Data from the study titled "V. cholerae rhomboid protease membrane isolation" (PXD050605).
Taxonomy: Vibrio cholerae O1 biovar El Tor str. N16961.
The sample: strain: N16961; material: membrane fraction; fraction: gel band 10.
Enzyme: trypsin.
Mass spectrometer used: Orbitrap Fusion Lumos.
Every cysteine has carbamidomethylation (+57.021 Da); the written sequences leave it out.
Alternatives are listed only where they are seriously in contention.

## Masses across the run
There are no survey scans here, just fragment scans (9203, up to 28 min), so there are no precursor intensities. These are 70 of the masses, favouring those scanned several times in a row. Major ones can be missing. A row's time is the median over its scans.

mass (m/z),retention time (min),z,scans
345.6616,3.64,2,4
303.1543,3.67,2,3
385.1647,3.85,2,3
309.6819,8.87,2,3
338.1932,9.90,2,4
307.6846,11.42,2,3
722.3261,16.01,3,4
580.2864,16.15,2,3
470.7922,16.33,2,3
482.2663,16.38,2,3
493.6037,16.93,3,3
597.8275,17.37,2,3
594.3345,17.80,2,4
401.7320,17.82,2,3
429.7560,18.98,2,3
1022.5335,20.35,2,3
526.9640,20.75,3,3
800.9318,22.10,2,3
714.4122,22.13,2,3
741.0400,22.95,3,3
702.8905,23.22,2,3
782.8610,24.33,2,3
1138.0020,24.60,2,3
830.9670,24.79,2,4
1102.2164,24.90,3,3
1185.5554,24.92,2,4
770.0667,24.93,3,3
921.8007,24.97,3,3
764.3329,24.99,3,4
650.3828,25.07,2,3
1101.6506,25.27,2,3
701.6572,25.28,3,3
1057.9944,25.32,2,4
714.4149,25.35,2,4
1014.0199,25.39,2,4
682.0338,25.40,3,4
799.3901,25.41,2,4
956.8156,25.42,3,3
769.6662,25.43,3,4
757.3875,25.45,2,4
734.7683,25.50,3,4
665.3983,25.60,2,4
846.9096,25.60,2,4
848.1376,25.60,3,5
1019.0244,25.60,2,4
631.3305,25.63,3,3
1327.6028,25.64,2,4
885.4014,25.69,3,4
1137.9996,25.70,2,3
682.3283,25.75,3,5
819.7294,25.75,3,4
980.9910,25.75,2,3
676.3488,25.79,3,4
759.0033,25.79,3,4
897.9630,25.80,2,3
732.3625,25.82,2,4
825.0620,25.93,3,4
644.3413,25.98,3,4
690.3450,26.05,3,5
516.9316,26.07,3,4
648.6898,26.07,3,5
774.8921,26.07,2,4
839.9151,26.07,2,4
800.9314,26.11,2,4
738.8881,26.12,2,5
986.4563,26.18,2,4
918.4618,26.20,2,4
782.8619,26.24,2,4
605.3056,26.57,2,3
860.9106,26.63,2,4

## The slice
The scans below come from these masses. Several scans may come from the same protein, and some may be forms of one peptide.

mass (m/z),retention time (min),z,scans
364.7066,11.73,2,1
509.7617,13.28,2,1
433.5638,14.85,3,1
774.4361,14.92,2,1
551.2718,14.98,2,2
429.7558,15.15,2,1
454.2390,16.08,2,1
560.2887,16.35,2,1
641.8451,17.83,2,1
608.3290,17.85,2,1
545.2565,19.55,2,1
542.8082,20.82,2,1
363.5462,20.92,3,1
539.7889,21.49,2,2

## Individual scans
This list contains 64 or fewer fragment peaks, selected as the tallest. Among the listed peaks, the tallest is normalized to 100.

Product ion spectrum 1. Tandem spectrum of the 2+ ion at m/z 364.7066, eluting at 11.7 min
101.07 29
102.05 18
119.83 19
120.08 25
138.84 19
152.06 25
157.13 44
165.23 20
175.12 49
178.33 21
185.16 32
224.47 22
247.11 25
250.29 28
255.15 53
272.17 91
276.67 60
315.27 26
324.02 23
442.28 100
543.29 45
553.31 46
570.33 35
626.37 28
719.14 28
Top candidate: ASQGIPR [90%]
Protein: MSHA biogenesis protein MshM (VC_0403, H9L4Q2)
Peaks accounted for: [(101.07, "imm Q"), (175.12, "y1+"), (255.15, "y2-NH3+"), (272.17, "y2+"), (442.28, "y4+"), (553.31, "y5-NH3+"), (570.33, "y5+")]

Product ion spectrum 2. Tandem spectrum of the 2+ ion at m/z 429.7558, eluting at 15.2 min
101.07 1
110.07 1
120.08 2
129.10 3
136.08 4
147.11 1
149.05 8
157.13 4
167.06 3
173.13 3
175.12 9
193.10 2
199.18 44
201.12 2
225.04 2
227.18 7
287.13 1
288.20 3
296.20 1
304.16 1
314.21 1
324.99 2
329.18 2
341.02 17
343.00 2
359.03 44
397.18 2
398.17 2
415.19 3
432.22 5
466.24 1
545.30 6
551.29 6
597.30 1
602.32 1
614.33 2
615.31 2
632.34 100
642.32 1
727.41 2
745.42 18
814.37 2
Top candidate: IISIQER [99%]
Protein: PilZ domain-containing protein (VC_0697, Q9KU32)
Peaks accounted for: [(101.07, "imm Q"), (173.13, "int(IS-CO)"), (175.12, "y1+"), (199.18, "a2+"), (201.12, "int(IS)"), (227.18, "b2+"), (287.13, "y2-NH3+"), (296.20, "b3-H2O+"), (304.16, "y2+"), (314.21, "b3+"), (329.18, "int(SIQ)"), (415.19, "y3-NH3+"), (432.22, "y3+"), (545.30, "y4+"), (614.33, "y5-H2O+"), (615.31, "y5-NH3+"), (632.34, "y5+"), (727.41, "y6-H2O+"), (745.42, "y6+")]

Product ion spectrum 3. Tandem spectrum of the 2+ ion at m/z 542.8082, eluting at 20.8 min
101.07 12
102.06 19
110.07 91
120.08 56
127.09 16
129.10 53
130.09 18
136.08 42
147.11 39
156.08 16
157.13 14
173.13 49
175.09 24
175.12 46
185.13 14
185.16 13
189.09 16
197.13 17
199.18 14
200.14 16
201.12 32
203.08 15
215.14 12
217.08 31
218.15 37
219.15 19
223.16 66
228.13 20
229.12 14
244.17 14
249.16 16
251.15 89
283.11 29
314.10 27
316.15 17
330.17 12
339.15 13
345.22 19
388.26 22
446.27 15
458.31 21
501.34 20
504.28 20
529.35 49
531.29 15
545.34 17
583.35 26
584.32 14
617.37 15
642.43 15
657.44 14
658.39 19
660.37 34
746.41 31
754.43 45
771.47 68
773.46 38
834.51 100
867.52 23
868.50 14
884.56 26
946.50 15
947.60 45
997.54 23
Top candidate: ANQLEQLIR [90%]
Protein: Mechanosensitive ion channel MscS domain-containing protein (VC_A0181, Q9KMY5)
Peaks accounted for: [(101.07, "imm Q"), (102.06, "imm E"), (175.12, "y1+"), (529.35, "y4+"), (658.39, "y5+"), (754.43, "y6-NH3+"), (771.47, "y6+")]
Probably co-isolated: HLGYILGIAK [z=2] - y1+ 147.11, y2+ 218.15, b2+ 251.15, y4+ 388.26, y5+ 501.34, b5+ 584.32, y8+ 834.51, y9+ 947.60

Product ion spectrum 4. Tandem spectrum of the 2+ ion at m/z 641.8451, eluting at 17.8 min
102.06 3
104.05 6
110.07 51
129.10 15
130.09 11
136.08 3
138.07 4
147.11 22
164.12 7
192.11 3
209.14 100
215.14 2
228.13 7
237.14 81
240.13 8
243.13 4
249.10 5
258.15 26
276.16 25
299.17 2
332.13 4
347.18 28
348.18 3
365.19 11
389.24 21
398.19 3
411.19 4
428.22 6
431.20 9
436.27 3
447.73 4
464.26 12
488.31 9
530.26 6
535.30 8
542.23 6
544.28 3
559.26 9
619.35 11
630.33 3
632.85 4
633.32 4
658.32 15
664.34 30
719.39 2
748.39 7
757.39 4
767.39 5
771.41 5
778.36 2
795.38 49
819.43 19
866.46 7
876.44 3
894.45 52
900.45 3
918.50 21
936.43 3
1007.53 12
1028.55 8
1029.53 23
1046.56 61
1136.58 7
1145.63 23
Top candidate: HVQVAEMVIEK [99%]
Protein: Transcription termination factor Rho (rho, Q9KV50)
Peaks accounted for: [(102.06, "imm E"), (104.05, "imm M"), (110.07, "imm H"), (129.10, "y1-H2O+"), (130.09, "y1-NH3+"), (147.11, "y1+"), (209.14, "a2+"), (215.14, "int(IE-CO)"), (228.13, "int(VQ)"), (237.14, "b2+"), (243.13, "int(IE)"), (258.15, "y2-H2O+"), (276.16, "y2+"), (299.17, "int(QVA)"), (332.13, "int(AEM)"), (347.18, "b3-H2O+"), (365.19, "b3+"), (389.24, "y3+"), (398.19, "b7++"), (428.22, "int(QVAE)"), (431.20, "int(VAEM)"), (436.27, "a4+"), (447.73, "b8++"), (464.26, "b4+"), (488.31, "y4+"), (535.30, "b5+"), (619.35, "y5+"), (632.85, "precursor-H2O++"), (664.34, "b6+"), (748.39, "y6+"), (767.39, "a7+"), (778.36, "b7-NH3+"), (795.38, "b7+"), (819.43, "y7+"), (866.46, "a8+"), (876.44, "b8-H2O+"), (894.45, "b8+"), (918.50, "y8+"), (1007.53, "b9+"), (1028.55, "y9-H2O+"), (1029.53, "y9-NH3+"), (1046.56, "y9+"), (1136.58, "b10+"), (1145.63, "y10+")]

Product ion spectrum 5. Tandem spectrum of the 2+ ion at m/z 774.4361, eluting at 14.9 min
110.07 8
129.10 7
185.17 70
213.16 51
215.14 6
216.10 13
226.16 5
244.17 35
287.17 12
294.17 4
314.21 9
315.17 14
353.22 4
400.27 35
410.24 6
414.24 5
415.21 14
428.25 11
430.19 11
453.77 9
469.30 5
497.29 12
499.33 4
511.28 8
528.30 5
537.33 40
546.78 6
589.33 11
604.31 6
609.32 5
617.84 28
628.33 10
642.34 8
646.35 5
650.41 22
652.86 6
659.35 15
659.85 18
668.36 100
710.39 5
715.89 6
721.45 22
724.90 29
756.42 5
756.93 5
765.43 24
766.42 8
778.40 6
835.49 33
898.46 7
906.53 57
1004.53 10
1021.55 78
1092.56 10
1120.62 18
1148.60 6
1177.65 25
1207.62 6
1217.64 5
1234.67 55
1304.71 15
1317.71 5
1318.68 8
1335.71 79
Top candidate: VLTGGVDANALHRPK [99%]
Protein: Transcription termination factor Rho (rho, Q9KV50)
Peaks accounted for: [(110.07, "imm H"), (129.10, "y1-H2O+"), (185.17, "a2+"), (213.16, "b2+"), (215.14, "int(LT)"), (216.10, "int(TGG)"), (226.16, "y2-H2O+"), (244.17, "y2+"), (294.17, "int(HR)"), (314.21, "b3+"), (315.17, "int(TGGV)"), (353.22, "b4-H2O+"), (400.27, "y3+"), (410.24, "b5-H2O+"), (428.25, "b5+"), (453.77, "y8++"), (511.28, "y9++"), (537.33, "y4+"), (589.33, "y11++"), (609.32, "y12-NH3++"), (617.84, "y12++"), (642.34, "b7+"), (650.41, "y5+"), (652.86, "b13++"), (659.35, "y13-H2O++"), (659.85, "y13-NH3++"), (668.36, "y13++"), (715.89, "y14-H2O++"), (721.45, "y6+"), (724.90, "y14++"), (765.43, "precursor-H2O++"), (835.49, "y7+"), (898.46, "b10+"), (906.53, "y8+"), (1004.53, "y9-NH3+"), (1021.55, "y9+"), (1120.62, "y10+"), (1148.60, "b12+"), (1177.65, "y11+"), (1217.64, "y12-NH3+"), (1234.67, "y12+"), (1304.71, "b13+"), (1317.71, "y13-H2O+"), (1318.68, "y13-NH3+"), (1335.71, "y13+")]

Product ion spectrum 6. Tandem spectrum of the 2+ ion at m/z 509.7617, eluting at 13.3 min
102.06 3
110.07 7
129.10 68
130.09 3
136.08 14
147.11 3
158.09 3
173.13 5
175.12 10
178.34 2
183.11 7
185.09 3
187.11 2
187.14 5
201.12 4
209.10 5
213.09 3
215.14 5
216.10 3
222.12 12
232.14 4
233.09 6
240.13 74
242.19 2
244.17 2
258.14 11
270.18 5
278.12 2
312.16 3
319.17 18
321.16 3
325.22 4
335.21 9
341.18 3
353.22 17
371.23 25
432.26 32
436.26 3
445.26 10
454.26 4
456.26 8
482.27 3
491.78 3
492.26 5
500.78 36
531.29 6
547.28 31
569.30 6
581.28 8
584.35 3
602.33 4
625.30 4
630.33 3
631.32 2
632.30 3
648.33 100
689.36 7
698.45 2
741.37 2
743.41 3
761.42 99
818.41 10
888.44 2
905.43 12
Top candidate: ISESAGGIER [90%]
Protein: Methyl-accepting chemotaxis protein (VC_1403, Q9KS57)
Peaks accounted for: [(102.06, "imm E"), (158.09, "y1-NH3+"), (173.13, "a2+"), (175.12, "y1+"), (183.11, "b2-H2O+"), (201.12, "b2+"), (312.16, "b3-H2O+"), (456.26, "y4-H2O+"), (531.29, "y5+"), (602.33, "y6+"), (689.36, "y7+"), (818.41, "y8+"), (905.43, "y9+")]
Probably co-isolated: EKITDISGR [z=2] - y2+ 232.14, b2+ 258.14, y3+ 319.17, b3+ 371.23, y4+ 432.26, y5+ 547.28, y6+ 648.33, y7+ 761.42

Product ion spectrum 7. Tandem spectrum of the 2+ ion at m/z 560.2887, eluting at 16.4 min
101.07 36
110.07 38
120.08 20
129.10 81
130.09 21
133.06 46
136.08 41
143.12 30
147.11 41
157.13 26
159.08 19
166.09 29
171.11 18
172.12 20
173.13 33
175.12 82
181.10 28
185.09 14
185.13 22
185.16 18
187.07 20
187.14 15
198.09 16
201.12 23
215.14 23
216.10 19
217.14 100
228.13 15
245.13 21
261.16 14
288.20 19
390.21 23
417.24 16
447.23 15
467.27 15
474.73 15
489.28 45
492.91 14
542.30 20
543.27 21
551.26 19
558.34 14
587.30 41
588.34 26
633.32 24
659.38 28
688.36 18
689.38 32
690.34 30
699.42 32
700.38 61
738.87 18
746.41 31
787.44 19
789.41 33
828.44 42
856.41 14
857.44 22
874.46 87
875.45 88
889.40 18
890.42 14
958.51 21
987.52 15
Top candidate: MIELSEQAAK [99%]
Protein: Methyl-accepting chemotaxis protein (VC_1403, Q9KS57)
Peaks accounted for: [(101.07, "imm Q"), (129.10, "y1-H2O+"), (130.09, "y1-NH3+"), (147.11, "y1+"), (201.12, "y2-NH3+"), (217.14, "a2+"), (245.13, "b2+"), (417.24, "y4+"), (633.32, "y6+"), (746.41, "y7+"), (857.44, "y8-H2O+"), (875.45, "y8+")]

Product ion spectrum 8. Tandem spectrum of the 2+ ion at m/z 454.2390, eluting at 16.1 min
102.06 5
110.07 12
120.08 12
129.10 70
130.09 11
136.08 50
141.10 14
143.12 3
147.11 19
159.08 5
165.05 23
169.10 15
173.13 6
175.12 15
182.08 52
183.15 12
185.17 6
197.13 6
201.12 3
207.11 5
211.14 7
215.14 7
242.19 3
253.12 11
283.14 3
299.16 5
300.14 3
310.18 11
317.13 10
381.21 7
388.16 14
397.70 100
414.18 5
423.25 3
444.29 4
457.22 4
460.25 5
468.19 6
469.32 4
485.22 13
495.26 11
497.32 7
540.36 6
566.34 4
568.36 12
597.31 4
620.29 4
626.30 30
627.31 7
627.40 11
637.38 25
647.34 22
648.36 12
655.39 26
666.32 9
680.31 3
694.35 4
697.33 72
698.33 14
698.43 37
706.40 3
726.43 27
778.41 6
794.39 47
Top candidate: LPAMNAYK [99%]
Protein: Cytochrome b (VC_0574, Q9KUE7)
Peaks accounted for: [(129.10, "y1-H2O+"), (130.09, "y1-NH3+"), (136.08, "imm Y"), (147.11, "y1+"), (183.15, "a2+"), (211.14, "b2+"), (300.14, "int(PAM)"), (310.18, "y2+"), (317.13, "int(AMN)"), (381.21, "y3+"), (397.70, "y7++"), (414.18, "int(PAMN)"), (485.22, "int(PAMNA)"), (495.26, "y4+"), (626.30, "y5+"), (680.31, "y6-NH3+"), (697.33, "y6+"), (794.39, "y7+")]

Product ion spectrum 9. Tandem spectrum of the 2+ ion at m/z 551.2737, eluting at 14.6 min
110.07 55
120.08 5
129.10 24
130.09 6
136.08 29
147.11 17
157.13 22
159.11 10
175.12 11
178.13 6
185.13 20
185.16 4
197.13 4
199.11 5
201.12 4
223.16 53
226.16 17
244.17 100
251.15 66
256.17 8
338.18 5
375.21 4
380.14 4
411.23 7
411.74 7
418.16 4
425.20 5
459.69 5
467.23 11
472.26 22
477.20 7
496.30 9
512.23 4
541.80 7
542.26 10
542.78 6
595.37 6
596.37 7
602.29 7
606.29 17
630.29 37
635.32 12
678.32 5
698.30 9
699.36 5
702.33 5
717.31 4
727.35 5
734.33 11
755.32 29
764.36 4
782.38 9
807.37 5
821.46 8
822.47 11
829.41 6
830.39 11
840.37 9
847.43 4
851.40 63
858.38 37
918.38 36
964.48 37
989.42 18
Top candidate: HLSEYPMPK [99%]
Protein: Cytochrome b (VC_0574, Q9KUE7)
Peaks accounted for: [(110.07, "imm H"), (129.10, "y1-H2O+"), (130.09, "y1-NH3+"), (136.08, "imm Y"), (147.11, "y1+"), (201.12, "int(LS)"), (223.16, "a2+"), (226.16, "y2-H2O+"), (244.17, "y2+"), (251.15, "b2+"), (338.18, "b3+"), (375.21, "y3+"), (380.14, "int(SEY)"), (467.23, "b4+"), (472.26, "y4+"), (477.20, "int(SEYP)"), (602.29, "a5+"), (630.29, "b5+"), (635.32, "y5+"), (727.35, "b6+"), (764.36, "y6+"), (830.39, "a7+"), (840.37, "b7-H2O+"), (851.40, "y7+"), (858.38, "b7+"), (964.48, "y8+")]

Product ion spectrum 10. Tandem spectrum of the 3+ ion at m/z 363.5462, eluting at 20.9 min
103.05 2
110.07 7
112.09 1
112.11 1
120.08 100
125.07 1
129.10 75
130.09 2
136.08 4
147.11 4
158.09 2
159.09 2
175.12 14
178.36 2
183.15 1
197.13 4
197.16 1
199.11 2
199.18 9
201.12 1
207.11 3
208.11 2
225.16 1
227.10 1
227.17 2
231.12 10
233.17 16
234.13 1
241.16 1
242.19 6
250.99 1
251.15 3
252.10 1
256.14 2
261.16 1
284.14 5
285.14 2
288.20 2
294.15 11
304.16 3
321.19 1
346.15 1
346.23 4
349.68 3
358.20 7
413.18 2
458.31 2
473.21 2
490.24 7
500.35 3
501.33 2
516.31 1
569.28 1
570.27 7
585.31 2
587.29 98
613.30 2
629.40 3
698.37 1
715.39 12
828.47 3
Top candidate: FLLKPWER [99%]
Protein: Response regulator (VC_1086, Q9KT19)
Peaks accounted for: [(112.09, "imm R-NH3"), (120.08, "imm F"), (158.09, "y1-NH3+"), (159.09, "imm W"), (175.12, "y1+"), (199.18, "int(LL-CO)"), (227.17, "int(LL)"), (233.17, "a2+"), (242.19, "int(LK)"), (256.14, "int(PW-CO)"), (261.16, "b2+"), (284.14, "int(PW)"), (294.15, "y4++"), (304.16, "y2+"), (349.68, "y5-NH3++"), (358.20, "y5++"), (413.18, "int(PWE)"), (473.21, "y3-NH3+"), (490.24, "y3+"), (569.28, "y4-H2O+"), (570.27, "y4-NH3+"), (587.29, "y4+"), (698.37, "y5-NH3+"), (715.39, "y5+"), (828.47, "y6+")]

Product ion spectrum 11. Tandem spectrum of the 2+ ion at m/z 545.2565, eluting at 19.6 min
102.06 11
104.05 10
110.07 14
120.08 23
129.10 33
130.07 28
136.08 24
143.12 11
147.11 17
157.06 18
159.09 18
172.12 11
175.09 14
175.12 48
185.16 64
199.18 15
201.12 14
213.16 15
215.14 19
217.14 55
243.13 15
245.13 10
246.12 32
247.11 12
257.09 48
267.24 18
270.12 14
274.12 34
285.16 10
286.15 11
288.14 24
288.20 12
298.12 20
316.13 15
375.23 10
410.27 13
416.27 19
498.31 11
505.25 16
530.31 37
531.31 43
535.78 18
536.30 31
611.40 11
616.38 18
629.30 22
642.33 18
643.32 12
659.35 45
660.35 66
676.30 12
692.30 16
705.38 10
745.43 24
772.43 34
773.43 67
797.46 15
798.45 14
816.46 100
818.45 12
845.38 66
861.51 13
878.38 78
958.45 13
Top candidate: MLTDGSFYR [98%]
Protein: Response regulator (VC_1086, Q9KT19)
Peaks accounted for: [(104.05, "imm M"), (120.08, "imm F"), (136.08, "imm Y"), (175.12, "y1+"), (217.14, "a2+"), (245.13, "b2+"), (629.30, "y5+"), (845.38, "y7+"), (958.45, "y8+")]

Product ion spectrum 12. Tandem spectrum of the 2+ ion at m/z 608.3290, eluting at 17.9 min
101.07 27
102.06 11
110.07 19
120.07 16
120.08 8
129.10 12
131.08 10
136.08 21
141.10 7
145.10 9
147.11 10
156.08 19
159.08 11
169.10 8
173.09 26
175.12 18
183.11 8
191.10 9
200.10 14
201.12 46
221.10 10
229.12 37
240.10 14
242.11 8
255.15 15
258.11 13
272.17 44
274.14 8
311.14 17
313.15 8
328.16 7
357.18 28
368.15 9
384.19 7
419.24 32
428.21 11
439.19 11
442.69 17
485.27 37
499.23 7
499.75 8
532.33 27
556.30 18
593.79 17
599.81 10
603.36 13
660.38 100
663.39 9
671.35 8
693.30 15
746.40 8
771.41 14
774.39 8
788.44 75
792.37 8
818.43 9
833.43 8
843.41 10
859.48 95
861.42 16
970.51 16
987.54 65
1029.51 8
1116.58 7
Top candidate: VEQAQGALFPR [99%]
Protein: Translocation and assembly module TamB C-terminal domain-containing protein (VC_2547, Q9KP32)
Peaks accounted for: [(101.07, "imm Q"), (102.06, "imm E"), (120.08, "imm F"), (175.12, "y1+"), (200.10, "int(QA)"), (201.12, "a2+"), (229.12, "b2+"), (240.10, "int(EQ-H2O)"), (255.15, "y2-NH3+"), (258.11, "int(EQ)"), (272.17, "y2+"), (328.16, "int(QAQ)"), (357.18, "b3+"), (419.24, "y3+"), (428.21, "b4+"), (532.33, "y4+"), (599.81, "precursor-NH3++"), (603.36, "y5+"), (660.38, "y6+"), (771.41, "y7-NH3+"), (788.44, "y7+"), (859.48, "y8+"), (970.51, "y9-NH3+"), (987.54, "y9+"), (1116.58, "y10+")]

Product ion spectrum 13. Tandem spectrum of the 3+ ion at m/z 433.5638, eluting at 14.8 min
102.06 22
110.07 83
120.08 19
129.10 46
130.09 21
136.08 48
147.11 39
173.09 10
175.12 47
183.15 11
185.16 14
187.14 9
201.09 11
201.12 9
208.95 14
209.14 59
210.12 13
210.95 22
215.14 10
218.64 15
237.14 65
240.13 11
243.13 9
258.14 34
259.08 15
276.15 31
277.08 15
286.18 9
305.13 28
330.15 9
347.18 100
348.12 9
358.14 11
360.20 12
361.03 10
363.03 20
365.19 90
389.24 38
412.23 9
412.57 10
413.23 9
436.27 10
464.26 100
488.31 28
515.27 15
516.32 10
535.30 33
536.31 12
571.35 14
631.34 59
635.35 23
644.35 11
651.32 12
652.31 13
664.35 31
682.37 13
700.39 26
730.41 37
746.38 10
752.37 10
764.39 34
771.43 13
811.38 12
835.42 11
Against scan 4, this peptide measures about 15.99 Da heavier. The peaks in common include scan 4's b3+, b4+, b5+, b6+, y1+, y2+, y3+ and y4+. Shifted by that mass: that scan's b7+ to 811.38, y5+ to 635.35, y6+ to 764.39, y7+ to 835.42.
Top candidate: HVQVAEM(ox)VIEK [99%]
Protein: Transcription termination factor Rho (rho, Q9KV50)
Peaks accounted for: [(102.06, "imm E"), (110.07, "imm H"), (129.10, "y1-H2O+"), (130.09, "y1-NH3+"), (147.11, "y1+"), (173.09, "int(AE-CO)"), (201.09, "int(AE)"), (209.14, "a2+"), (215.14, "int(IE-CO)"), (237.14, "b2+"), (243.13, "int(IE)"), (258.14, "y2-H2O+"), (259.08, "int(EM(ox)-H2O)"), (276.15, "y2+"), (277.08, "int(EM(ox))"), (347.18, "b3-H2O+"), (348.12, "int(AEM(ox))"), (360.20, "int(M(ox)VI)"), (365.19, "b3+"), (389.24, "y3+"), (412.23, "precursor-CH4SO+++"), (412.57, "precursor-CH4SO+++ 13C"), (436.27, "a4+"), (464.26, "b4+"), (488.31, "y4+"), (535.30, "b5+"), (571.35, "y5-CH4SO+"), (635.35, "y5+"), (664.35, "b6+"), (700.39, "y6-CH4SO+"), (746.38, "y6-H2O+"), (764.39, "y6+"), (771.43, "y7-CH4SO+"), (811.38, "b7+"), (835.42, "y7+")]

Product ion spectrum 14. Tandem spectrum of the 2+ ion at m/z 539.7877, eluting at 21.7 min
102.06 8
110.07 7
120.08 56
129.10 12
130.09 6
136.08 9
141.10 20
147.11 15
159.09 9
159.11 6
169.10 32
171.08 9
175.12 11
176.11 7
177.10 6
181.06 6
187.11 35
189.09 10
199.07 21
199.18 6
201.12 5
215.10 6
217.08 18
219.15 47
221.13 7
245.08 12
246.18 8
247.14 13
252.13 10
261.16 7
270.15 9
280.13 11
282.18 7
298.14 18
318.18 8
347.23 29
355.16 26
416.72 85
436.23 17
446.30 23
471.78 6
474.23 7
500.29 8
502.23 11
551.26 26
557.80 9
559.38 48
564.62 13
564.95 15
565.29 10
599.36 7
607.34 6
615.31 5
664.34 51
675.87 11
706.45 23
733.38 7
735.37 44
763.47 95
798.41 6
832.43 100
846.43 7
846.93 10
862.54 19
Top candidate: VFPAIDFNR [99%]
Protein: Transcription termination factor Rho (rho, Q9KV50)
Peaks accounted for: [(120.08, "imm F"), (175.12, "y1+"), (219.15, "a2+"), (247.14, "b2+"), (282.18, "int(PAI)"), (416.72, "y7++"), (436.23, "y3+"), (551.26, "y4+"), (664.34, "y5+"), (735.37, "y6+"), (832.43, "y7+")]
Probably co-isolated: ESVGFLVTVK [z=2] - y1+ 147.11, b2+ 217.08, y2+ 246.18, y3+ 347.23, y4+ 446.30, y5+ 559.38, y6+ 706.45, y7+ 763.47, y8+ 862.54

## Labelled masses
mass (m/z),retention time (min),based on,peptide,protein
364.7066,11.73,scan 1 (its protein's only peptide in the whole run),ASQGIPR,MSHA biogenesis protein MshM (H9L4Q2) (rests on one peptide)
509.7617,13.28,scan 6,ISESAGGIER,Methyl-accepting chemotaxis protein (Q9KS57)
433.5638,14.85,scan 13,HVQVAEM(ox)VIEK,rho
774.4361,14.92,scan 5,VLTGGVDANALHRPK,rho
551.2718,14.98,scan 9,HLSEYPMPK,Cytochrome b (Q9KUE7)
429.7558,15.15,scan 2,IISIQER,PilZ domain-containing protein (Q9KU32)
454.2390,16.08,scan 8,LPAMNAYK,Cytochrome b (Q9KUE7)
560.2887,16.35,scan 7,MIELSEQAAK,Methyl-accepting chemotaxis protein (Q9KS57)
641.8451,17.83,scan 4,HVQVAEMVIEK,rho
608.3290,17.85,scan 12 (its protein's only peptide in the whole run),VEQAQGALFPR,Translocation and assembly module TamB C-terminal domain-containing protein (Q9KP32) (rests on one peptide)
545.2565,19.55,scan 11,MLTDGSFYR,Response regulator (Q9KT19)
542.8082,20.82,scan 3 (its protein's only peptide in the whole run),ANQLEQLIR,Mechanosensitive ion channel MscS domain-containing protein (Q9KMY5) (rests on one peptide)
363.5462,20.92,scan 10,FLLKPWER,Response regulator (Q9KT19)
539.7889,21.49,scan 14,VFPAIDFNR,rho

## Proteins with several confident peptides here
- Scans 4, 5, 13 and 14: 3 peptides of Transcription termination factor Rho (rho, Q9KV50). These scans cover residues 239-249, 284-298 and 354-362 of its 419 residues.
- Scans 6 and 7: 2 peptides of Methyl-accepting chemotaxis protein (VC_1403, Q9KS57). These scans cover residues 153-162 and 575-584 of its 641 residues.
- Scans 8 and 9: 2 peptides of Cytochrome b (VC_0574, Q9KUE7). These scans cover residues 12-19 and 21-29 of its 421 residues.
- Scans 10 and 11: 2 peptides of Response regulator (VC_1086, Q9KT19). These scans cover residues 103-110 and 377-385 of its 536 residues.